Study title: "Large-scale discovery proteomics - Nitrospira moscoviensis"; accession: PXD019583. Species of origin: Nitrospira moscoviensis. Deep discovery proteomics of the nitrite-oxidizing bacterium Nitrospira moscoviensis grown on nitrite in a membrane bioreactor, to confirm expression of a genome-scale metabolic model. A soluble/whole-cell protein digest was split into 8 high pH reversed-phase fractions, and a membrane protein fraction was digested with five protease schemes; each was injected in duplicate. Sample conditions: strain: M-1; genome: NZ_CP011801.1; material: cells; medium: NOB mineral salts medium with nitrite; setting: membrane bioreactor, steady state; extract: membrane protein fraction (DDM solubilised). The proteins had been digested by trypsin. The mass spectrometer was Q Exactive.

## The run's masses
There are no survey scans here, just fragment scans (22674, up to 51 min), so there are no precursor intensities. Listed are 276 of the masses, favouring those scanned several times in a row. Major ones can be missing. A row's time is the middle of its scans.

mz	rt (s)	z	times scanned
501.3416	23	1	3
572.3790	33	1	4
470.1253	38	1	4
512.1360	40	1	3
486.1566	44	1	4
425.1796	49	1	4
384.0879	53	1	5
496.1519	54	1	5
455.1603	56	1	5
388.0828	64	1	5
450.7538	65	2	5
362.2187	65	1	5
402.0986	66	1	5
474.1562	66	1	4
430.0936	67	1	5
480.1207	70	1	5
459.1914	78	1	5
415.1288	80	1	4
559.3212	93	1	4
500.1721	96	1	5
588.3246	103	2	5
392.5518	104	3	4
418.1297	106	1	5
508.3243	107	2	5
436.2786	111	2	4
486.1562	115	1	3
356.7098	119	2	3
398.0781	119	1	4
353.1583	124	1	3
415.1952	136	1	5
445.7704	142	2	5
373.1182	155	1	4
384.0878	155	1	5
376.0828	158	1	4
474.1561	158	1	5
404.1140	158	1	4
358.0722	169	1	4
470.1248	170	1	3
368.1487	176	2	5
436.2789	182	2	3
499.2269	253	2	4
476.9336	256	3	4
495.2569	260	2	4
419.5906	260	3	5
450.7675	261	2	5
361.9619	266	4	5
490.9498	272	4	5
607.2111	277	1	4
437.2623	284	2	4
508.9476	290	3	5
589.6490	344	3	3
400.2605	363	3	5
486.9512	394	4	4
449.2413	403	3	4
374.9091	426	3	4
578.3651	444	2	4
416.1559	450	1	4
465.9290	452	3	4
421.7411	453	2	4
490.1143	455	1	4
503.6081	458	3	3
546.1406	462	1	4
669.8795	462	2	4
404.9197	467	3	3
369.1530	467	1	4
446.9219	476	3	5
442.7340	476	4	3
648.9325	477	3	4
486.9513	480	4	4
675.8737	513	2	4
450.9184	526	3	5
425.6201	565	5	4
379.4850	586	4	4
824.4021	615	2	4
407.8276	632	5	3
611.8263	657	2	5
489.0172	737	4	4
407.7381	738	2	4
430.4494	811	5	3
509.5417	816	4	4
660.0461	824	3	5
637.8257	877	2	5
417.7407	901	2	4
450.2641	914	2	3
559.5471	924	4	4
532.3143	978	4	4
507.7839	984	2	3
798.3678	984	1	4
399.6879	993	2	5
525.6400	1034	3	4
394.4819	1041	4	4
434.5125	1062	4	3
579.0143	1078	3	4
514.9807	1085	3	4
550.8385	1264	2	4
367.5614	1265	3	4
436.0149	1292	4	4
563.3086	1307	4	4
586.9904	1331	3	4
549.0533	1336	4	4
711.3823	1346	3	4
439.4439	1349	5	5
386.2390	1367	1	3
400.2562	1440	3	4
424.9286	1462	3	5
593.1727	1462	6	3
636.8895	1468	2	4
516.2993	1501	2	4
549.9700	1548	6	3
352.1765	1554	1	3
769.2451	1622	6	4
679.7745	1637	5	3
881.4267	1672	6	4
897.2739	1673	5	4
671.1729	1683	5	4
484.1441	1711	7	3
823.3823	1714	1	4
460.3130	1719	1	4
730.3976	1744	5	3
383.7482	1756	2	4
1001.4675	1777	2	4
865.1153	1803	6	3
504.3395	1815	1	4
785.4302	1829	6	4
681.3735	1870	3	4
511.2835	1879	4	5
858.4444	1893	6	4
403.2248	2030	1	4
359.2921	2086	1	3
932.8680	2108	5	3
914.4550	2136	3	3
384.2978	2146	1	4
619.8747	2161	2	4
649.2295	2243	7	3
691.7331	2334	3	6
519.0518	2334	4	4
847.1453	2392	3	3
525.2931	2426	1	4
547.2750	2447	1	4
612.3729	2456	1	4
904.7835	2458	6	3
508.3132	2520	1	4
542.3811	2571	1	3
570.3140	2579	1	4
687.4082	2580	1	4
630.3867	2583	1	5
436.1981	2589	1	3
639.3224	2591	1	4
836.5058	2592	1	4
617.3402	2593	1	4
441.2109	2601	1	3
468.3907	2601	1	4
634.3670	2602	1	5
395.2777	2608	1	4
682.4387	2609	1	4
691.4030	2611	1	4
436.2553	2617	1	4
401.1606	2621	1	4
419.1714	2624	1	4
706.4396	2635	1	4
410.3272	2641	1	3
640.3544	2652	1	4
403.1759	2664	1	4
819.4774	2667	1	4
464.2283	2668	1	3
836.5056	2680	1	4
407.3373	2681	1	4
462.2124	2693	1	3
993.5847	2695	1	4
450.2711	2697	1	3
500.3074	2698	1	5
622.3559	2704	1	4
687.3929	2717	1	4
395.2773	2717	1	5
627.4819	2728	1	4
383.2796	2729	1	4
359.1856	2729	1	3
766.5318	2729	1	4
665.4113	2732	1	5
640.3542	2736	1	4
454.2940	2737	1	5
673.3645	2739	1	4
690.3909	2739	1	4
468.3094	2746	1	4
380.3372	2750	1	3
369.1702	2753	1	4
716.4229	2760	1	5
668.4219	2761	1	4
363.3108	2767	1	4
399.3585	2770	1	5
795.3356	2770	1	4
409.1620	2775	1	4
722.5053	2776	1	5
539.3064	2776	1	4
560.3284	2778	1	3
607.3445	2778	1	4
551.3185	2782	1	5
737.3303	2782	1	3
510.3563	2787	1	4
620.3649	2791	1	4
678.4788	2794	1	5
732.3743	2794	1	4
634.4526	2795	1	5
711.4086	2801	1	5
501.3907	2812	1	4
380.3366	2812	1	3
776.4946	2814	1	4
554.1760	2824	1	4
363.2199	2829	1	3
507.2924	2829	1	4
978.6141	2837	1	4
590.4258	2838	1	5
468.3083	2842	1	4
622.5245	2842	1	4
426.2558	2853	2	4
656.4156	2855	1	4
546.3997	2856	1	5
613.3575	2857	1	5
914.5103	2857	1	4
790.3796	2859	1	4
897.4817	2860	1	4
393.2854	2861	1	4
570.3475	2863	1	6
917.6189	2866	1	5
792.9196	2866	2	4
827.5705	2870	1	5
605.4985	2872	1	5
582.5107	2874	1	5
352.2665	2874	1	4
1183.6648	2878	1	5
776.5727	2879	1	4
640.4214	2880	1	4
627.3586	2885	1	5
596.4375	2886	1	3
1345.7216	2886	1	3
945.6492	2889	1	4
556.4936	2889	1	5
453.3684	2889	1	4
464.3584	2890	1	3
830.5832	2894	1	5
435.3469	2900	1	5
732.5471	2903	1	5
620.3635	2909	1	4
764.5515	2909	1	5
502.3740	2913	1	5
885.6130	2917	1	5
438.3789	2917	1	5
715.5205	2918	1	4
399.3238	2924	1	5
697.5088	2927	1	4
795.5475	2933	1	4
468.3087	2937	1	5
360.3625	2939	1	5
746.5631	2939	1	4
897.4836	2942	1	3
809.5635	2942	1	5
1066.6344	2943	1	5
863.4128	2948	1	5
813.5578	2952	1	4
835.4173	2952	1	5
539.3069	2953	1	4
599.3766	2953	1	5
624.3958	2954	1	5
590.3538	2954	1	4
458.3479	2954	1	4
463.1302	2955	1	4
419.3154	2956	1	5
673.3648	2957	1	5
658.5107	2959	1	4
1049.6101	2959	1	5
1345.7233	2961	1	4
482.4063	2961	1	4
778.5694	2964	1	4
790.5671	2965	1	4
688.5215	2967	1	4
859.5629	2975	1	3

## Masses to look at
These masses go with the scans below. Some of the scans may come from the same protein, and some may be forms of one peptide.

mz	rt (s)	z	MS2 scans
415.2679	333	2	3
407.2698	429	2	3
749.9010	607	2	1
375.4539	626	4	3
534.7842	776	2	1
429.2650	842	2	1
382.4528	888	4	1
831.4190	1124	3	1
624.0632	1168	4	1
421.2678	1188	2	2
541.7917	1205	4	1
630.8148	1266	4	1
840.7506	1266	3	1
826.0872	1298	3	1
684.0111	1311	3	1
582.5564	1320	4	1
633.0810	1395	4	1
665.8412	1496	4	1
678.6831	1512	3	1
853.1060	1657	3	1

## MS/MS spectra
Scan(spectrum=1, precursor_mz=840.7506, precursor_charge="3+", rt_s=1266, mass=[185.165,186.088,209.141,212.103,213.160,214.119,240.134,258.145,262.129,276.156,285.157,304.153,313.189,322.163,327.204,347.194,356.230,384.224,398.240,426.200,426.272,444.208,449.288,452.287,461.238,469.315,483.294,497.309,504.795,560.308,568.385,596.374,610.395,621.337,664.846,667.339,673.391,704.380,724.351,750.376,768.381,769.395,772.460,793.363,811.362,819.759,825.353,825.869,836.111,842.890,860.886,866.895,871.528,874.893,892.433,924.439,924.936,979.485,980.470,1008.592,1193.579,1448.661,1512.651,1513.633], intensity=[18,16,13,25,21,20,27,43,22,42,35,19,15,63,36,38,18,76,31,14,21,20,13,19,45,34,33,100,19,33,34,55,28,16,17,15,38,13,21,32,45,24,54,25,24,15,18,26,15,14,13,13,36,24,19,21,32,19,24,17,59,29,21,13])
Suggested sequence: (+27.99)-HRPTFTPNVDM(+15.99)GDHVVIVNAEK, 0.75; else anything else, 0.25
Protein: Large ribosomal subunit protein uL13 (rplM, A0A0K2GC42), if the peptide is right
Explained peaks: y2 at 276.156 | y3 at 347.194 | y4 at 461.238 | y5 at 560.308 | y6 at 673.391 | y7 at 772.460 | y8 at 871.528 | y9 at 1008.592 | y9++ at 504.795 | b2 at 322.163 | b5 at 667.339 | b6 at 768.381 | b8 at 979.485 | b10 at 1193.579 | b13 at 1512.651 | b14++ at 825.353 | b15++ at 874.893 | b16++ at 924.439 | y2-H2O at 258.145 | y4-NH3 at 444.208 | b2-H2O at 304.153 | b6-H2O at 750.376 | b13-CH4SO at 1448.661 | internal VI-CO at 185.165 | internal NA at 186.088 | internal PN at 212.103 | internal VI at 213.160 | internal NV at 214.119 | internal VNA at 285.157 | internal IVN at 327.204 | internal IVNA at 398.240 | internal PNVD at 426.200 | internal VIVN at 426.272 | internal HVVI at 449.288 | b16++ M+1 at 924.936

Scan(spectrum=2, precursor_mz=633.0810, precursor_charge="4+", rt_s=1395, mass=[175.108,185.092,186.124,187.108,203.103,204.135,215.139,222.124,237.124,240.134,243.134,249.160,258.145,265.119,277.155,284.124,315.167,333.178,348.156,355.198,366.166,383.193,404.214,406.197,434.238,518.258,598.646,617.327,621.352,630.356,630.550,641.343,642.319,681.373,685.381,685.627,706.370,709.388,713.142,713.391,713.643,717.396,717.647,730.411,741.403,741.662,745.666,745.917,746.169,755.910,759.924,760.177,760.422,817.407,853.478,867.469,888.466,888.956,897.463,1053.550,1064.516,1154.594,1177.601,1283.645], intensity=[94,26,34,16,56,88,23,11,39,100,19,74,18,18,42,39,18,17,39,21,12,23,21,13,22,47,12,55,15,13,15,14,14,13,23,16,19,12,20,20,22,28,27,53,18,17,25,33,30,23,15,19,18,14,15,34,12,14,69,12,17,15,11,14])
Suggested sequence: TTYLEKPADVKETWHLVNAEGK, 0.99
Protein: Large ribosomal subunit protein uL13 (rplM, A0A0K2GC42)
Explained peaks: y2 at 204.135 | y3 at 333.178 | y4 at 404.214 | y5 at 518.258 | y6 at 617.327 | y7 at 730.411 | y8 at 867.469 | y8++ at 434.238 | y9 at 1053.550 | y10 at 1154.594 | y11 at 1283.645 | y11++ at 642.319 | y12++ at 706.370 | y13++ at 755.910 | y16++ at 897.463 | y16+++ at 598.646 | y17+++ at 641.343 | b2 at 203.103 | b3 at 366.166 | y2-H2O at 186.124 | y2-NH3 at 187.108 | y3-H2O at 315.167 | y16-H2O++ at 888.466 | y16-NH3++ at 888.956 | b2-H2O at 185.092 | b3-H2O at 348.156 | a2 at 175.108 | internal LE-CO at 215.139 | internal TY-CO at 237.124 | internal EK-H2O at 240.134 | internal LE at 243.134 | internal YL-CO at 249.160 | internal EK at 258.145 | internal TY at 265.119 | internal YL at 277.155 | internal PAD at 284.124 | internal EKP at 355.198 | internal PADV at 383.193 | internal YLE at 406.197

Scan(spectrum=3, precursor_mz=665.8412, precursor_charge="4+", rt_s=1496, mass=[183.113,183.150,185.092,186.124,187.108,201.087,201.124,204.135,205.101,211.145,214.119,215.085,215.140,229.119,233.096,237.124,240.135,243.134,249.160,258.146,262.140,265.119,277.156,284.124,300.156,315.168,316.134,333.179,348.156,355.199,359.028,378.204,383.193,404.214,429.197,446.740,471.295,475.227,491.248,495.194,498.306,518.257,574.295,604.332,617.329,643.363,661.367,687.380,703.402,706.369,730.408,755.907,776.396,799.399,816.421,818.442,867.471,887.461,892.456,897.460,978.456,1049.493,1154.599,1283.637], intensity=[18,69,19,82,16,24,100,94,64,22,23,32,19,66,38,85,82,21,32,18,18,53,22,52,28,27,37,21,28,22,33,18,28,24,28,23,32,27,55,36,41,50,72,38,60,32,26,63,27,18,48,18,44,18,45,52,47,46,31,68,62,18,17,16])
Relative to scan 2, this peptide measures about 131.04 Da heavier. Recurring here: scan 2's y5, y6, y7, y8, y10, y11, y12++ and y13++.
Suggested sequence: MTTYLEKPADVKETWHLVNAEGK, 0.99
Protein: Large ribosomal subunit protein uL13 (rplM, A0A0K2GC42)
Explained peaks: y2 at 204.135 | y3 at 333.179 | y4 at 404.214 | y5 at 518.257 | y6 at 617.329 | y7 at 730.408 | y8 at 867.471 | y10 at 1154.599 | y11 at 1283.637 | y12++ at 706.369 | y13++ at 755.907 | y20+++ at 776.396 | b2 at 233.096 | b15++ at 897.460 | y2-H2O at 186.124 | y2-NH3 at 187.108 | y3-H2O at 315.168 | y6-H2O++ at 300.156 | b2-H2O at 215.085 | b3-H2O at 316.134 | a2 at 205.101 | internal PAD at 284.124 | internal EKP at 355.199 | internal TYL at 378.204 | internal PADV at 383.193

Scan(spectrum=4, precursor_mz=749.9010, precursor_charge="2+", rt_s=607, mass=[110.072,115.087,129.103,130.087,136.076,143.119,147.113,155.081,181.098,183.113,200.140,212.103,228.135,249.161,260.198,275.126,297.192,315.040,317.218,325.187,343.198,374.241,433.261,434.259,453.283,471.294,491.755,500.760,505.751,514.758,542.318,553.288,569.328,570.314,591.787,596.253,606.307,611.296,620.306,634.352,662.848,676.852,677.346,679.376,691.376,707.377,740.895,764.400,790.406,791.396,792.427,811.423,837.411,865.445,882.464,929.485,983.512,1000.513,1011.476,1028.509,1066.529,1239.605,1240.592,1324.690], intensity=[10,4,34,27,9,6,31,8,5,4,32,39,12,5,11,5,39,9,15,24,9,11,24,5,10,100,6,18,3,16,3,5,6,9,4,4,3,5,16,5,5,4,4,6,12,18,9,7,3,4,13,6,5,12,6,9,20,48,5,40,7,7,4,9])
Suggested sequence: LYRHHTGYPGGLK, 0.99
Protein: Large ribosomal subunit protein uL13 (rplM, A0A0K2GC42)
Explained peaks: y1 at 147.113 | y2 at 260.198 | y3 at 317.218 | y4 at 374.241 | y5 at 471.294 | y6 at 634.352 | y7 at 691.376 | y8 at 792.427 | y9 at 929.485 | b3 at 433.261 | b4 at 570.314 | b5 at 707.377 | b7 at 865.445 | b8 at 1028.509 | b8++ at 514.758 | b11 at 1239.605 | b11++ at 620.306 | b12++ at 676.852 | y1-H2O at 129.103 | y1-NH3 at 130.087 | b4-NH3 at 553.288 | b6-H2O at 790.406 | b6-NH3 at 791.396 | b8-NH3 at 1011.476 | b8-H2O++ at 505.751 | b11-H2O++ at 611.296 | a2 at 249.161 | a4 at 542.318 | a5 at 679.376 | a8 at 1000.513 | p-H2O++ at 740.895 | internal PG at 155.081 | internal PGG at 212.103 | internal GGL at 228.135 | internal HH at 275.126 | internal PGGL at 325.187 | imm(H) at 110.072 | imm(Y) at 136.076

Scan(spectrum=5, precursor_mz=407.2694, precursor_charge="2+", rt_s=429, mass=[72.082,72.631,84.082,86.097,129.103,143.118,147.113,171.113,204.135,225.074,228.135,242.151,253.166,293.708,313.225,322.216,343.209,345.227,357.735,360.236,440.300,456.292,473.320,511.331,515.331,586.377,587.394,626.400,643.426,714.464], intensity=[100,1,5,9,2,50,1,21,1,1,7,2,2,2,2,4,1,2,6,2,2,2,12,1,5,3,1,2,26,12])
Suggested sequence: VAGILRGK, 0.99
Protein: Large ribosomal subunit protein uL13 (rplM, A0A0K2GC42)
Explained peaks: y1 at 147.113 | y2 at 204.135 | y3 at 360.236 | y4 at 473.320 | y5++ at 293.708 | y6 at 643.426 | y6++ at 322.216 | y7 at 714.464 | y7++ at 357.735 | b2 at 171.113 | b3 at 228.135 | y1-H2O at 129.103 | y3-NH3 at 343.209 | y4-NH3 at 456.292 | y6-NH3 at 626.400 | a2 at 143.118 | internal AGI at 242.151 | internal GILR at 440.300 | imm(V) at 72.082 | imm(K-NH3) at 84.082 | imm(L/I) at 86.097

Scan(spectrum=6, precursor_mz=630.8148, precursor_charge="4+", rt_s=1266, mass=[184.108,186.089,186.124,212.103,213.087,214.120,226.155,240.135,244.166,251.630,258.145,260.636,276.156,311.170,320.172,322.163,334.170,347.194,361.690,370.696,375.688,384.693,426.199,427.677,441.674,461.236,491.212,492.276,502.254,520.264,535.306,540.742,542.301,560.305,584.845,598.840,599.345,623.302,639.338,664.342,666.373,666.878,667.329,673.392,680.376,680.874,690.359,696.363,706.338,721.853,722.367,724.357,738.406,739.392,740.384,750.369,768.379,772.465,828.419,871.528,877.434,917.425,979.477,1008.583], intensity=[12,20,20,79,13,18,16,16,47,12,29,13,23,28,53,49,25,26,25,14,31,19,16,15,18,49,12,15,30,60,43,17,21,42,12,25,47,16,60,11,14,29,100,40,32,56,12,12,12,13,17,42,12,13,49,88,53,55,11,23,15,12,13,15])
Suggested sequence: (+27.99)-HRPTFTPNVDM(+15.99)GDHVVIVNAEK, 0.90
Protein: Large ribosomal subunit protein uL13 (rplM, A0A0K2GC42)
Explained peaks: y2 at 276.156 | y3 at 347.194 | y4 at 461.236 | y5 at 560.305 | y6 at 673.392 | y7 at 772.465 | y8 at 871.528 | y9 at 1008.583 | y12++ at 664.342 | y13++ at 721.853 | b2 at 322.163 | b4 at 520.264 | b4++ at 260.636 | b5 at 667.329 | b5++ at 334.170 | b6 at 768.379 | b6++ at 384.693 | b8 at 979.477 | y2-H2O at 258.145 | y5-H2O at 542.301 | b4-H2O at 502.254 | b4-H2O++ at 251.630 | b6-H2O at 750.369 | b6-H2O++ at 375.688 | a5 at 639.338 | a6 at 740.384 | internal PN-CO at 184.108 | internal NA at 186.089 | internal NV-CO at 186.124 | internal PN at 212.103 | internal NV at 214.120 | internal PNV at 311.170 | internal PNVD at 426.199

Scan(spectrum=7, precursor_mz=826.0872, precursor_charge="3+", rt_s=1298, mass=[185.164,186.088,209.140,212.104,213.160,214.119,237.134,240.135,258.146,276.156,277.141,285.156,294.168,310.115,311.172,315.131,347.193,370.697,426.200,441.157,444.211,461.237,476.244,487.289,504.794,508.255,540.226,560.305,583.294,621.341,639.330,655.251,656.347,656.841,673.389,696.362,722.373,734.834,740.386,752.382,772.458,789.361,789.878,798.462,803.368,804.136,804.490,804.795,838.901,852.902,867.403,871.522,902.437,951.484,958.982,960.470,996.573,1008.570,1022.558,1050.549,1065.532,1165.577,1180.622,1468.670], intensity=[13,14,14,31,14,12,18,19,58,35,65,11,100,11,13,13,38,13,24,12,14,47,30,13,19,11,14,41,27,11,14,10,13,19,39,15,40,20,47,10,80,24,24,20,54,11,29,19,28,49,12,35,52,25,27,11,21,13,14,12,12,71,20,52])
Compared with scan 6, the neutral mass is about 43.99 Da lighter. The peaks in common include scan 6's y2, y3, y4, y5, y6, y7 and y8.
Suggested sequence: HRPTFTPNVDMGDHVVIVNAEK, 0.99
Protein: Large ribosomal subunit protein uL13 (rplM, A0A0K2GC42)
Explained peaks: y2 at 276.156 | y3 at 347.193 | y4 at 461.237 | y5 at 560.305 | y6 at 673.389 | y7 at 772.458 | y8 at 871.522 | y9++ at 504.794 | y11 at 1180.622 | y12++ at 656.347 | b2 at 294.168 | b5 at 639.330 | b6 at 740.386 | b6++ at 370.697 | b8 at 951.484 | b8++ at 476.244 | b9 at 1050.549 | b10 at 1165.577 | b10++ at 583.294 | b13 at 1468.670 | b13++ at 734.834 | b14++ at 803.368 | b15++ at 852.902 | b16++ at 902.437 | b17++ at 958.982 | b19++ at 1065.532 | y2-H2O at 258.146 | y4-NH3 at 444.211 | b2-NH3 at 277.141 | b5-H2O++ at 311.172 | b6-H2O at 722.373 | a9 at 1022.558 | internal VI-CO at 185.164 | internal NA at 186.088 | internal HV-CO at 209.140 | internal PN at 212.104 | internal VI at 213.160 | internal NV at 214.119 | internal HV at 237.134 | internal VNA at 285.156 | internal GDH at 310.115 | internal NAE at 315.131 | internal PNVD at 426.200 | internal MGDH at 441.157

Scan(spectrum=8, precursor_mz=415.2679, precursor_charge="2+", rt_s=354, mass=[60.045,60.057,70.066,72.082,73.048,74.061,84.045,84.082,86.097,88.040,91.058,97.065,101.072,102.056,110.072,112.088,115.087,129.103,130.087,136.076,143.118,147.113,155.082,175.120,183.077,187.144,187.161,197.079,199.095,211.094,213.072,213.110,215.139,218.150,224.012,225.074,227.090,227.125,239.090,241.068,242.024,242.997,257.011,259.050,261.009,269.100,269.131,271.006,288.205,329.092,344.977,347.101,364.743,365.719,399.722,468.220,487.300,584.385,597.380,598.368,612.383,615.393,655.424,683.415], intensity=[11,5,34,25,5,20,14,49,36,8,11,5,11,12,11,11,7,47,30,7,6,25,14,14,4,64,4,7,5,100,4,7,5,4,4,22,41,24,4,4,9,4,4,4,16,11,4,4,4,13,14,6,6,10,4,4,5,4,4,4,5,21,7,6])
Suggested sequence: TLGRLAAK, 0.90
Protein: Large ribosomal subunit protein uL13 (rplM, A0A0K2GC42)
Explained peaks: y1 at 147.113 | y2 at 218.150 | y6 at 615.393 | y7++ at 364.743 | b2 at 215.139 | b6 at 612.383 | b7 at 683.415 | y1-H2O at 129.103 | y1-NH3 at 130.087 | y6-NH3 at 598.368 | a1 at 74.061 | a2 at 187.144 | a6 at 584.385 | a7 at 655.424 | imm(K-NH3) at 84.082 | imm(L/I) at 86.097 | imm(R-NH3) at 112.088

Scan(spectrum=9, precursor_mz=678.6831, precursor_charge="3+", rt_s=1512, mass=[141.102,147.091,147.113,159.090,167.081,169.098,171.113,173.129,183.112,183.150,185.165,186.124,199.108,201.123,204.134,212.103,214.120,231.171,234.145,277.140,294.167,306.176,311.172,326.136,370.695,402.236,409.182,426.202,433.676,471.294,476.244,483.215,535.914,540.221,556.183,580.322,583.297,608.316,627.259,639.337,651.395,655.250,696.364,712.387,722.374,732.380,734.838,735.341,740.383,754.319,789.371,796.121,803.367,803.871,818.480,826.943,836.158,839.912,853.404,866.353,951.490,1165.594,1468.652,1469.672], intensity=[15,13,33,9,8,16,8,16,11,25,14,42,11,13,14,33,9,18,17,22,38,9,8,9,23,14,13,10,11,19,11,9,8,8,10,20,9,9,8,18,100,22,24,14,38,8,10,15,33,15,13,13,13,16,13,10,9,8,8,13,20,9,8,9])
Against scan 7, the neutral mass is about 442.21 Da lighter. Shared peaks include scan 7's b6++, b8, b8++, b10, b10++, b13, b13++ and b14++. Moved by the same mass: scan 7's y6 to 231.171 (y2 here).
Suggested sequence: HRPTFTPNVDMGDHVVIV, 0.90
Protein: Large ribosomal subunit protein uL13 (rplM, A0A0K2GC42)
Explained peaks: y2 at 231.171 | b2 at 294.167 | b5 at 639.337 | b6 at 740.383 | b6++ at 370.695 | b8 at 951.490 | b8++ at 476.244 | b10 at 1165.594 | b10++ at 583.297 | b13 at 1468.652 | b13++ at 734.838 | b14++ at 803.367 | b2-NH3 at 277.140 | b5-H2O++ at 311.172 | b6-H2O at 722.374 | a6 at 712.387 | internal GDHV at 409.182 | internal PNVD at 426.202 | b13++ M+1 at 735.341 | b14++ M+1 at 803.871

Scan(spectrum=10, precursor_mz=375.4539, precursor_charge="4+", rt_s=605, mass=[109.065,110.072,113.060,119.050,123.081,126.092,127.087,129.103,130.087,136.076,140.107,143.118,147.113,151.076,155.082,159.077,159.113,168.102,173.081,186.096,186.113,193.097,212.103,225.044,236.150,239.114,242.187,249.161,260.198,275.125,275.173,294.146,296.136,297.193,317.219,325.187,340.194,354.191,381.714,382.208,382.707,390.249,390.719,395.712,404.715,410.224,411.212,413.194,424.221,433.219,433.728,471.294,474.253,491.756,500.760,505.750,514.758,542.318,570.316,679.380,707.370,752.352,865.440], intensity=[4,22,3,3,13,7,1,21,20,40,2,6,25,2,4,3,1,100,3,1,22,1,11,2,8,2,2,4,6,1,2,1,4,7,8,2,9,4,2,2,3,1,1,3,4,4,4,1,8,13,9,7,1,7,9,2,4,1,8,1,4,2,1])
Same neutral mass as scan 4, in a different charge state and at about the same time. The peaks in common include scan 4's b4, b5, b7, b8++, y1, y2, y3 and y5.
Suggested sequence: LYRHHTGYPGGLK, 0.99
Protein: Large ribosomal subunit protein uL13 (rplM, A0A0K2GC42)
Explained peaks: y1 at 147.113 | y2 at 260.198 | y3 at 317.219 | y3++ at 159.113 | y5 at 471.294 | y5++ at 236.150 | b4 at 570.316 | b5 at 707.370 | b5++ at 354.191 | b6++ at 404.715 | b7 at 865.440 | b8++ at 514.758 | y1-H2O at 129.103 | y1-NH3 at 130.087 | y2-H2O at 242.187 | b6-H2O++ at 395.712 | b7-H2O++ at 424.221 | b8-H2O++ at 505.750 | a2 at 249.161 | a4 at 542.318 | a5 at 679.380 | internal PGG at 212.103 | internal HTG at 296.136 | internal PGGL at 325.187 | imm(H) at 110.072 | imm(Y) at 136.076

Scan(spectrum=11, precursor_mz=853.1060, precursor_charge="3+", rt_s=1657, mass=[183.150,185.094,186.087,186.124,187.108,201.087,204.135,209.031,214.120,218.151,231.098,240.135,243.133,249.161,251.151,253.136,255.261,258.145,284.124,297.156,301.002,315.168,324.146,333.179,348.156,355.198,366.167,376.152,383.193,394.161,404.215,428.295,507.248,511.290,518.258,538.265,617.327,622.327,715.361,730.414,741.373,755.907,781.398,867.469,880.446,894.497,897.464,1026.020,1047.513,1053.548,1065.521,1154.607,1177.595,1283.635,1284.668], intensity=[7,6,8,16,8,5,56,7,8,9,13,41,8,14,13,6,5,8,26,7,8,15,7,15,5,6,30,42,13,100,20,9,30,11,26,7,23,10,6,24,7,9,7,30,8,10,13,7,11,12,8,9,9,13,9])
Compared with scan 2, this peptide measures about 28.00 Da heavier. Recurring here: that scan's y6, y7, y8, y9, y10, y11, y13++ and y16++. Moved by the same mass: that scan's b2 to 231.098, b3 to 394.161.
Suggested sequence: (+27.99)-TTYLEKPADVKETWHLVNAEGK, 0.90
Protein: Large ribosomal subunit protein uL13 (rplM, A0A0K2GC42)
Explained peaks: y2 at 204.135 | y3 at 333.179 | y4 at 404.215 | y5 at 518.258 | y6 at 617.327 | y7 at 730.414 | y8 at 867.469 | y9 at 1053.548 | y10 at 1154.607 | y11 at 1283.635 | y13++ at 755.907 | y16++ at 897.464 | b2 at 231.098 | b3 at 394.161 | b4 at 507.248 | b9 at 1047.513 | b20++ at 1177.595 | y2-H2O at 186.124 | y2-NH3 at 187.108 | y3-H2O at 315.168 | b3-H2O at 376.152 | a3 at 366.167 | internal NA at 186.087 | internal AE at 201.087 | internal VN at 214.120 | internal EK-H2O at 240.135 | internal LE at 243.133 | internal HL at 251.151 | internal EK at 258.145 | internal PAD at 284.124 | internal WH at 324.146 | internal EKP at 355.198 | internal PADV at 383.193 | internal PADVK at 511.290

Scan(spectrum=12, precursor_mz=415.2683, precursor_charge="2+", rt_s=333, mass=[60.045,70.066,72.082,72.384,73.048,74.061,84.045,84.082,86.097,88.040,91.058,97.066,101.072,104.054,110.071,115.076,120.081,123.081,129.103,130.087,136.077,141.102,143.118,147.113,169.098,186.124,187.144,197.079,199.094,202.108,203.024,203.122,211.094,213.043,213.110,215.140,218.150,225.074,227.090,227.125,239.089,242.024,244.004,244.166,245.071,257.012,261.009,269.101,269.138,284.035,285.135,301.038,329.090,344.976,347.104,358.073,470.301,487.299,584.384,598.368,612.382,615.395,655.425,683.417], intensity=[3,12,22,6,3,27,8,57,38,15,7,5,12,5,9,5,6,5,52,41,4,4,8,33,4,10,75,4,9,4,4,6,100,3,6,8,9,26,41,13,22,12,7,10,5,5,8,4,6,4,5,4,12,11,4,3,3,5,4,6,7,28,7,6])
Same precursor as scan 8 and at about the same time. Shared peaks include scan 8's b2, b6, b7, y1, y2 and y6.
Suggested sequence: TLGRLAAK, 0.85; else anything else, 0.15
Protein: Large ribosomal subunit protein uL13 (rplM, A0A0K2GC42)
Explained peaks: y1 at 147.113 | y2 at 218.150 | y6 at 615.395 | b2 at 215.140 | b6 at 612.382 | b7 at 683.417 | y1-H2O at 129.103 | y1-NH3 at 130.087 | y6-NH3 at 598.368 | a1 at 74.061 | a2 at 187.144 | a3 at 244.166 | a6 at 584.384 | a7 at 655.425 | imm(K-NH3) at 84.082 | imm(L/I) at 86.097

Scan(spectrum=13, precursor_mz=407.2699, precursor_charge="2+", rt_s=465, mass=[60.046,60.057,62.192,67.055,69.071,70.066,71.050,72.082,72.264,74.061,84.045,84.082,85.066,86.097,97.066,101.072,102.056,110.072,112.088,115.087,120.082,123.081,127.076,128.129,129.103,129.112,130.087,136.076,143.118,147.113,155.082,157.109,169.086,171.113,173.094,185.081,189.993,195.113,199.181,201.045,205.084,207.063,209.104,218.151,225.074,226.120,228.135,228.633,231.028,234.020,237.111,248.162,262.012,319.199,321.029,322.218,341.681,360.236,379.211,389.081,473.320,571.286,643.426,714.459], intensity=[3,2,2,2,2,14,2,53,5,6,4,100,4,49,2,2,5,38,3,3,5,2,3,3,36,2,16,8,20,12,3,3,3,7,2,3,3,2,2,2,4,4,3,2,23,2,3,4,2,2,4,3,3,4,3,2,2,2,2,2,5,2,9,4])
Same precursor as scan 5. The peaks in common include that scan's b2, b3, y1, y3, y4, y6, y6++ and y7.
Suggested sequence: VAGILRGK, 0.95
Protein: Large ribosomal subunit protein uL13 (rplM, A0A0K2GC42)
Explained peaks: y1 at 147.113 | y3 at 360.236 | y4 at 473.320 | y6 at 643.426 | y6++ at 322.218 | y7 at 714.459 | b2 at 171.113 | b3 at 228.135 | y1-H2O at 129.103 | y1-NH3 at 130.087 | a2 at 143.118 | imm(V) at 72.082 | imm(K-NH3) at 84.082 | imm(L/I) at 86.097 | imm(R-NH3) at 112.088

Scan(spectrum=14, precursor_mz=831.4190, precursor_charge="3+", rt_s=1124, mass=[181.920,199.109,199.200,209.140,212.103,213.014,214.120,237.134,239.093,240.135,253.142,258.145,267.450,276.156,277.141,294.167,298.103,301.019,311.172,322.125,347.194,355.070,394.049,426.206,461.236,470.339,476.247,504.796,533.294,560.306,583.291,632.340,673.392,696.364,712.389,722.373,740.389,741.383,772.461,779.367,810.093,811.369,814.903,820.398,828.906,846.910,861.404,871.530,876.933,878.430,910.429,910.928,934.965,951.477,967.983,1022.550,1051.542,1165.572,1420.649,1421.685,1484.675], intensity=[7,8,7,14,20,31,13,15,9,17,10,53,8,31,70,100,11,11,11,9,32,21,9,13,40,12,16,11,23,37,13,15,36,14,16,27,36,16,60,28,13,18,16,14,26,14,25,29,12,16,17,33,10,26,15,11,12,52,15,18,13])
Compared with scan 7, this peptide measures about 16.00 Da heavier. Recurring here: that scan's y2, y3, y4, y5, y6, y7, y8 and y9++. Shifted by that mass, divided by the ion's charge: scan 7's b13 to 1484.675, b14++ to 811.369, b16++ to 910.429.
Suggested sequence: HRPTFTPNVDM(+15.99)GDHVVIVNAEK, 0.99
Protein: Large ribosomal subunit protein uL13 (rplM, A0A0K2GC42)
Explained peaks: y2 at 276.156 | y3 at 347.194 | y4 at 461.236 | y5 at 560.306 | y6 at 673.392 | y7 at 772.461 | y8 at 871.530 | y9++ at 504.796 | y16++ at 876.933 | b2 at 294.167 | b6 at 740.389 | b8 at 951.477 | b8++ at 476.247 | b10 at 1165.572 | b10++ at 583.291 | b13 at 1484.675 | b14++ at 811.369 | b16++ at 910.429 | y2-H2O at 258.145 | b2-NH3 at 277.141 | b5-H2O++ at 311.172 | b6-H2O at 722.373 | b7-NH3 at 820.398 | a6 at 712.389 | internal PT at 199.109 | internal HV-CO at 209.140 | internal PN at 212.103 | internal NV at 214.120 | internal HV at 237.134 | b16++ M+1 at 910.928

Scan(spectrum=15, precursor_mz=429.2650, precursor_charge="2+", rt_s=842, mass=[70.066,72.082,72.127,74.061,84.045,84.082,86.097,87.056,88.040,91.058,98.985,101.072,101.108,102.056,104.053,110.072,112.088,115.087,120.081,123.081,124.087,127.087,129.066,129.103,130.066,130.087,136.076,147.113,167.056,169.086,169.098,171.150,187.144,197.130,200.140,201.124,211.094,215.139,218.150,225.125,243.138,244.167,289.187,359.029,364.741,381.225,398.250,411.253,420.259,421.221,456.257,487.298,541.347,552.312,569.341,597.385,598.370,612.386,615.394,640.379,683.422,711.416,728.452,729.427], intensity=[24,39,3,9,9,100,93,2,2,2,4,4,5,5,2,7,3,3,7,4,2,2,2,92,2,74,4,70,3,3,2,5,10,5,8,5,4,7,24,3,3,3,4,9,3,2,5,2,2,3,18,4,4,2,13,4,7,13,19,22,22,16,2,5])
Against scan 12, the neutral mass is about 27.99 Da heavier. Recurring here: that scan's y1, y2 and y6. Moved by the same mass: scan 12's b6 to 640.379, b7 to 711.416.
Suggested sequence: (+27.99)-TLGRLAAK, 0.90
Protein: Large ribosomal subunit protein uL13 (rplM, A0A0K2GC42)
Explained peaks: y1 at 147.113 | y2 at 218.150 | y3 at 289.187 | y6 at 615.394 | y7++ at 364.741 | b4 at 456.257 | b5 at 569.341 | b6 at 640.379 | b7 at 711.416 | y1-H2O at 129.103 | y1-NH3 at 130.087 | y2-H2O at 200.140 | y2-NH3 at 201.124 | y5-NH3 at 541.347 | y6-NH3 at 598.370 | b2-H2O at 225.125 | b5-NH3 at 552.312 | a1 at 102.056 | a2 at 215.139 | a6 at 612.386 | a7 at 683.422 | p-H2O++ at 420.259 | internal GRLA at 398.250 | imm(T) at 74.061 | imm(K-NH3) at 84.082 | imm(L/I) at 86.097 | imm(K) at 101.108 | imm(R-NH3) at 112.088

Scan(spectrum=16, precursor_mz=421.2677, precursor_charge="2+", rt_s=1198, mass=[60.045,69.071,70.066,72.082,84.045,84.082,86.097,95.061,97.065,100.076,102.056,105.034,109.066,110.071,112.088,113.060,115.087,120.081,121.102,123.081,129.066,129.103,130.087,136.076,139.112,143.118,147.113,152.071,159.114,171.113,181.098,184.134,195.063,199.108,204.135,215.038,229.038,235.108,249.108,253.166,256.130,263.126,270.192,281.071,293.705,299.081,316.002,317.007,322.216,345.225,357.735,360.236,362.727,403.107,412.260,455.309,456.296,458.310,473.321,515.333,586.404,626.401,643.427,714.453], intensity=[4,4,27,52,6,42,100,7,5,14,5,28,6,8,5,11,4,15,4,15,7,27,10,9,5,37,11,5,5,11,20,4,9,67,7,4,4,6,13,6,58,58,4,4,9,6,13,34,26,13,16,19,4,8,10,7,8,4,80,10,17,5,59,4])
Against scan 13, this peptide measures about 28.00 Da heavier. Shared peaks include that scan's y1, y3, y4, y6 and y6++. Moved by the same mass: that scan's b2 to 199.108, b3 to 256.130.
Suggested sequence: (+27.99)-VAGILRGK, 0.85; else anything else, 0.15
Protein: Large ribosomal subunit protein uL13 (rplM, A0A0K2GC42)
Explained peaks: y1 at 147.113 | y2 at 204.135 | y3 at 360.236 | y4 at 473.321 | y5 at 586.404 | y5++ at 293.705 | y6 at 643.427 | y6++ at 322.216 | y7++ at 357.735 | b2 at 199.108 | b3 at 256.130 | y1-H2O at 129.103 | y1-NH3 at 130.087 | y4-H2O at 455.309 | y4-NH3 at 456.296 | y6-NH3 at 626.401 | b2-H2O at 181.098 | a1 at 100.076 | a2 at 171.113 | p-H2O++ at 412.260 | internal AG at 129.066 | internal LR at 270.192 | imm(V) at 72.082 | imm(K-NH3) at 84.082 | imm(L/I) at 86.097 | imm(R-NH3) at 112.088

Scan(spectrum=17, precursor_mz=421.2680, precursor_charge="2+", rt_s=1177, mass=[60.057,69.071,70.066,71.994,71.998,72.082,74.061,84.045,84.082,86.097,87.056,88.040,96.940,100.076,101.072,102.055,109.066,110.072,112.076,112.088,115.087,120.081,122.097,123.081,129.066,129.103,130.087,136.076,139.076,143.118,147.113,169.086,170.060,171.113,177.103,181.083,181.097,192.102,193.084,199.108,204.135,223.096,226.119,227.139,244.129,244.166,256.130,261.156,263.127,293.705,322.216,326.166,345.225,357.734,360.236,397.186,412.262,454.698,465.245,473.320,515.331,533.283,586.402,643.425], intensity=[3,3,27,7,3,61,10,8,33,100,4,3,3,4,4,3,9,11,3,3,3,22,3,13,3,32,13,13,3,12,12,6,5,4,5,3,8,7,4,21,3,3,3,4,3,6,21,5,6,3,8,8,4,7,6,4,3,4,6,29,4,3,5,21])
Same precursor as scan 16 and at about the same time. The peaks in common include scan 16's y2, y3, y4, y5, y5++, y6, y6++ and y7++.
Suggested sequence: (+27.99)-VAGILRGK, 0.90
Protein: Large ribosomal subunit protein uL13 (rplM, A0A0K2GC42)
Explained peaks: y1 at 147.113 | y2 at 204.135 | y3 at 360.236 | y4 at 473.320 | y5 at 586.402 | y5++ at 293.705 | y6 at 643.425 | y6++ at 322.216 | y7++ at 357.734 | b2 at 199.108 | b3 at 256.130 | y1-H2O at 129.103 | y1-NH3 at 130.087 | b2-H2O at 181.097 | a1 at 100.076 | a2 at 171.113 | p-H2O++ at 412.262 | internal AG-CO at 101.072 | internal AG at 129.066 | imm(V) at 72.082 | imm(K-NH3) at 84.082 | imm(L/I) at 86.097 | imm(R-NH3) at 112.088

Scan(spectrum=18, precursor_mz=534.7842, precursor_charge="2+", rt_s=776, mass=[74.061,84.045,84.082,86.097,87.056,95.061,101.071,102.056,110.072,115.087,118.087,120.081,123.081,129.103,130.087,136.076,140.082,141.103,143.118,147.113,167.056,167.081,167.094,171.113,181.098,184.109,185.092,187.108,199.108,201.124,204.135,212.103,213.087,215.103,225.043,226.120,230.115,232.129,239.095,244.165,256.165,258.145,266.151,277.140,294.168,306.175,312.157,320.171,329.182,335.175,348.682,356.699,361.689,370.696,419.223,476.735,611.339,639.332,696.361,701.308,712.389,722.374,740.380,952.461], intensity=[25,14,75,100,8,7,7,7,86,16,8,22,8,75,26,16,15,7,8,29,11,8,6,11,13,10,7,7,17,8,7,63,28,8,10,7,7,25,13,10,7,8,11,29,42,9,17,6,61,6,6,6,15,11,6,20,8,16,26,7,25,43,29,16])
Against scan 9, this peptide measures about 965.47 Da lighter. Shared peaks include scan 9's b2, b5, b6 and b6++.
Suggested sequence: HRPTFTPNV, 0.98
Protein: Large ribosomal subunit protein uL13 (rplM, A0A0K2GC42)
Explained peaks: y1 at 118.087 | y2 at 232.129 | y3 at 329.182 | b2 at 294.168 | b5 at 639.332 | b5++ at 320.171 | b6 at 740.380 | b6++ at 370.696 | b7++ at 419.223 | y2-NH3 at 215.103 | y3-NH3 at 312.157 | b2-NH3 at 277.140 | b6-H2O at 722.374 | b6-H2O++ at 361.689 | a5 at 611.339 | a6 at 712.389 | imm(T) at 74.061 | imm(N) at 87.056 | imm(H) at 110.072 | imm(F) at 120.081

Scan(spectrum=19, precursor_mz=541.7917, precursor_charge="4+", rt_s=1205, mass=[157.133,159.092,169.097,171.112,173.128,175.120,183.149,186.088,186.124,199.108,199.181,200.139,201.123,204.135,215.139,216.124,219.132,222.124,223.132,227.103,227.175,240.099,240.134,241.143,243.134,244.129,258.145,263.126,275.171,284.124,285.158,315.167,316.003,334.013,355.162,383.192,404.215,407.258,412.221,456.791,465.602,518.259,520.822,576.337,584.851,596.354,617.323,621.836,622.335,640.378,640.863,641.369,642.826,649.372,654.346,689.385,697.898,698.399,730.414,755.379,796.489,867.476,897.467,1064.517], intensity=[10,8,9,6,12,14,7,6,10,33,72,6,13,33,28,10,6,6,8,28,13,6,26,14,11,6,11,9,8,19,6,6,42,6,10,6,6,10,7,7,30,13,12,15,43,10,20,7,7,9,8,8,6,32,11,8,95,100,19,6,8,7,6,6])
Compared with scan 2, the neutral mass is about 365.16 Da lighter. Shared peaks include that scan's y2, y4, y5, y6, y7, y8 and y16++.
Suggested sequence: LEKPADVKETWHLVNAEGK, 0.99
Protein: Large ribosomal subunit protein uL13 (rplM, A0A0K2GC42)
Explained peaks: y2 at 204.135 | y4 at 404.215 | y5 at 518.259 | y6 at 617.323 | y7 at 730.414 | y8 at 867.476 | y16++ at 897.467 | b2 at 243.134 | b6 at 654.346 | y2-H2O at 186.124 | y3-H2O at 315.167 | a2 at 215.139 | imm(W) at 159.092

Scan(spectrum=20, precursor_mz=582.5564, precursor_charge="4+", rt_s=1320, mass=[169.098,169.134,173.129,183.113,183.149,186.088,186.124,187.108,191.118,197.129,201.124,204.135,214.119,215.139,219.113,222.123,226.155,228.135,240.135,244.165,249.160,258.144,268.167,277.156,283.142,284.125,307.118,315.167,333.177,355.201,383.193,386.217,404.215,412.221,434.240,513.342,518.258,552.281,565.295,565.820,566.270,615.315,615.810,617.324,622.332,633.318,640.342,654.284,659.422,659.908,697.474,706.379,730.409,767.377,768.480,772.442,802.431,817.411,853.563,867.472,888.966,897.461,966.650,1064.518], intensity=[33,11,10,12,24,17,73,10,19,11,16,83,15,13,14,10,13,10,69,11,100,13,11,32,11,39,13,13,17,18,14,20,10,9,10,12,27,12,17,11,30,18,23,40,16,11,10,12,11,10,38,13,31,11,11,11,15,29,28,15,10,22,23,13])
Against scan 19, the neutral mass is about 163.06 Da heavier. Recurring here: scan 19's y2, y4, y5, y6, y7, y8 and y16++. Moved by the same mass: that scan's b6 to 817.411 (b7 here).
Suggested sequence: YLEKPADVKETWHLVNAEGK, 0.99
Protein: Large ribosomal subunit protein uL13 (rplM, A0A0K2GC42)
Explained peaks: y2 at 204.135 | y3 at 333.177 | y4 at 404.215 | y5 at 518.258 | y6 at 617.324 | y7 at 730.409 | y8 at 867.472 | y8++ at 434.240 | y12++ at 706.379 | y16++ at 897.461 | b2 at 277.156 | b7 at 817.411 | y2-H2O at 186.124 | y2-NH3 at 187.108 | y3-H2O at 315.167 | y11-H2O++ at 633.318 | a2 at 249.160 | internal PAD at 284.125 | internal EKP at 355.201 | internal PADV at 383.193 | internal KPAD at 412.221

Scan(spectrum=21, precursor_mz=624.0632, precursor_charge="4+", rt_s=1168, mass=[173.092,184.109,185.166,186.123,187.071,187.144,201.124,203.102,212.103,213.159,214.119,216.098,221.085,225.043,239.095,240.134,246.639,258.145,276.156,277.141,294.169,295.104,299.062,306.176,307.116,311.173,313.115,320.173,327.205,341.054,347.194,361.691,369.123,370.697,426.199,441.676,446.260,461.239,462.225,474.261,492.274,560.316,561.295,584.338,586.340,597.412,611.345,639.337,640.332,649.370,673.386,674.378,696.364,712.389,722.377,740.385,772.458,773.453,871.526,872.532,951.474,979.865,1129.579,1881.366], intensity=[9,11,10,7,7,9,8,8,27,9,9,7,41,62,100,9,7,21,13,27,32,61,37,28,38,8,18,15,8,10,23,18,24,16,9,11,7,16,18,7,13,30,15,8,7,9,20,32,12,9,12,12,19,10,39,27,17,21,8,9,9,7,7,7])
Suggested sequence: HRPTFTPNVDM(+15.99)GDHVVIVNAEK with an M+1 precursor, 0.35; else HRPTFTPN(+0.98)VDM(+15.99)GDHVVIVNAEK, 0.25; else HRPTFTPNVDM(+15.99)GDHVVIVN(+0.98)AEK, 0.15; else anything else, 0.25
Protein: Large ribosomal subunit protein uL13 (rplM, A0A0K2GC42), if the peptide is right
Explained peaks under the best match: y2 at 276.156 | y3 at 347.194 | y4 at 461.239 | y6 at 673.386 | y7 at 772.458 | y8 at 871.526 | b2 at 294.169 | b4 at 492.274 | b4++ at 246.639 | b5 at 639.337 | b5++ at 320.173 | b6 at 740.385 | b6++ at 370.697 | b8 at 951.474 | y2-H2O at 258.145 | b2-NH3 at 277.141 | b4-H2O at 474.261 | b6-H2O at 722.377 | b6-H2O++ at 361.691 | a5 at 611.345 | a6 at 712.389 | internal PNV at 311.173 | internal IVN at 327.205 | internal PNVD at 426.199 | y8 M+1 at 872.532

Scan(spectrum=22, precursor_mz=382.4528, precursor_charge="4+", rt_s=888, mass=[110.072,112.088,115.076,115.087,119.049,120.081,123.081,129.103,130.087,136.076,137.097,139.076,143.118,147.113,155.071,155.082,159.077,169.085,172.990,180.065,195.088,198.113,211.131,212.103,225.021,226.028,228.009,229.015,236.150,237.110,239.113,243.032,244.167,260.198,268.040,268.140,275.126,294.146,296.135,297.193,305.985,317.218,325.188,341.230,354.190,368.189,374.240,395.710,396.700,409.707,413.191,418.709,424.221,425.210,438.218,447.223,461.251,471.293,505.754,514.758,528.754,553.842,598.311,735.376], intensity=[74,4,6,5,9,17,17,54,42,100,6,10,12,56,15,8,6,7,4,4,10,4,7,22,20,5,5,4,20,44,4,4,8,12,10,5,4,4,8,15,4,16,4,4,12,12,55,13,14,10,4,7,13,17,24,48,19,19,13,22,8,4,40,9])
Against scan 4, the neutral mass is about 27.99 Da heavier. Shared peaks include scan 4's y1, y2, y3, y4 and y5. Shifted by that mass, divided by the ion's charge: that scan's b3 to 461.251, b4 to 598.311, b5 to 735.376, b8++ to 528.754.
Suggested sequence: (+27.99)-LYRHHTGYPGGLK, 0.90
Protein: Large ribosomal subunit protein uL13 (rplM, A0A0K2GC42)
Explained peaks: y1 at 147.113 | y2 at 260.198 | y3 at 317.218 | y4 at 374.240 | y5 at 471.293 | y5++ at 236.150 | b3 at 461.251 | b4 at 598.311 | b5 at 735.376 | b5++ at 368.189 | b6++ at 418.709 | b7++ at 447.223 | b8++ at 528.754 | y1-H2O at 129.103 | y1-NH3 at 130.087 | b6-H2O++ at 409.707 | b7-H2O++ at 438.218 | internal PG at 155.082 | internal TG at 159.077 | internal PGG at 212.103 | internal HT at 239.113 | internal HH at 275.126 | internal HTG at 296.135 | internal PGGL at 325.188 | imm(H) at 110.072 | imm(R-NH3) at 112.088 | imm(Y) at 136.076

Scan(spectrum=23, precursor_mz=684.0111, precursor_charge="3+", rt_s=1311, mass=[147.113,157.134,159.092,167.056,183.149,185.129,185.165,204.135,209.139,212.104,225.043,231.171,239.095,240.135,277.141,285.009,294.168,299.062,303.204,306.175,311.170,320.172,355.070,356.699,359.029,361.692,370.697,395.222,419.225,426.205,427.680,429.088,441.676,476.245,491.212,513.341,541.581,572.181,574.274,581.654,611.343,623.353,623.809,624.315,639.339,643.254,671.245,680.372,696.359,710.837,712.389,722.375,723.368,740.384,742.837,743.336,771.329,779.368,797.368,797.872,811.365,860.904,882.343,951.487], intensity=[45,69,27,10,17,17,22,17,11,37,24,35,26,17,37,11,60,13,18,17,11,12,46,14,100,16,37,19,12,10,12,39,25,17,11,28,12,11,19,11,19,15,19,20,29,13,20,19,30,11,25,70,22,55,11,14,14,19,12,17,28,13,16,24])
Compared with scan 9, the neutral mass is about 15.98 Da heavier. The peaks in common include scan 9's b2, b5, b6, b6++, b8, b8++ and y2. Moved by the same mass, divided by the ion's charge: scan 9's b13++ to 742.837, b14++ to 811.365.
Suggested sequence: HRPTFTPNVDM(+15.99)GDHVVIV, 0.99
Protein: Large ribosomal subunit protein uL13 (rplM, A0A0K2GC42)
Explained peaks: y2 at 231.171 | b2 at 294.168 | b5 at 639.339 | b5++ at 320.172 | b6 at 740.384 | b6++ at 370.697 | b7++ at 419.225 | b8 at 951.487 | b8++ at 476.245 | b13++ at 742.837 | b14++ at 811.365 | b15++ at 860.904 | b2-NH3 at 277.141 | b5-H2O++ at 311.170 | b6-H2O at 722.375 | b6-NH3 at 723.368 | b6-H2O++ at 361.692 | a5 at 611.343 | a6 at 712.389 | b13++ M+1 at 743.336

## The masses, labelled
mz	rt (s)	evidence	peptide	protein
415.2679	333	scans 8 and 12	TLGRLAAK	rplM
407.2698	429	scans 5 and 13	VAGILRGK	rplM
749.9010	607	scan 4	LYRHHTGYPGGLK	rplM
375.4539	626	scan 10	LYRHHTGYPGGLK	rplM
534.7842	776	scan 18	HRPTFTPNV	rplM
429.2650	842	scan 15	(+27.99)-TLGRLAAK	rplM
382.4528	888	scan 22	(+27.99)-LYRHHTGYPGGLK	rplM
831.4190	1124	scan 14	HRPTFTPNVDM(+15.99)GDHVVIVNAEK	rplM
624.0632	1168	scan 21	HRPTFTPNVDM(+15.99)GDHVVIVNAEK with an M+1 precursor (only a guess)	rplM, if the peptide is right
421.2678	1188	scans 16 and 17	(+27.99)-VAGILRGK	rplM
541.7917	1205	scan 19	LEKPADVKETWHLVNAEGK	rplM
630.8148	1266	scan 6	(+27.99)-HRPTFTPNVDM(+15.99)GDHVVIVNAEK	rplM
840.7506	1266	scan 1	(+27.99)-HRPTFTPNVDM(+15.99)GDHVVIVNAEK (uncertain)	rplM, if the peptide is right
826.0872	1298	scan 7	HRPTFTPNVDMGDHVVIVNAEK	rplM
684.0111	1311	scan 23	HRPTFTPNVDM(+15.99)GDHVVIV	rplM
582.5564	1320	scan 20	YLEKPADVKETWHLVNAEGK	rplM
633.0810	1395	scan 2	TTYLEKPADVKETWHLVNAEGK	rplM
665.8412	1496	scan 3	MTTYLEKPADVKETWHLVNAEGK	rplM
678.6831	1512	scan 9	HRPTFTPNVDMGDHVVIV	rplM
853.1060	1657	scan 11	(+27.99)-TTYLEKPADVKETWHLVNAEGK	rplM

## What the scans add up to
- Scans 2, 3, 4, 5, 6, 7, 8, 9, 10, 11, 12, 13, 14, 15, 16, 17, 18, 19, 20, 22 and 23: 10 peptides of Large ribosomal subunit protein uL13 (rplM, A0A0K2GC42). These scans cover residues 1-61 and 73-85 of its 142 residues. Scans 1 and 21 may belong here too.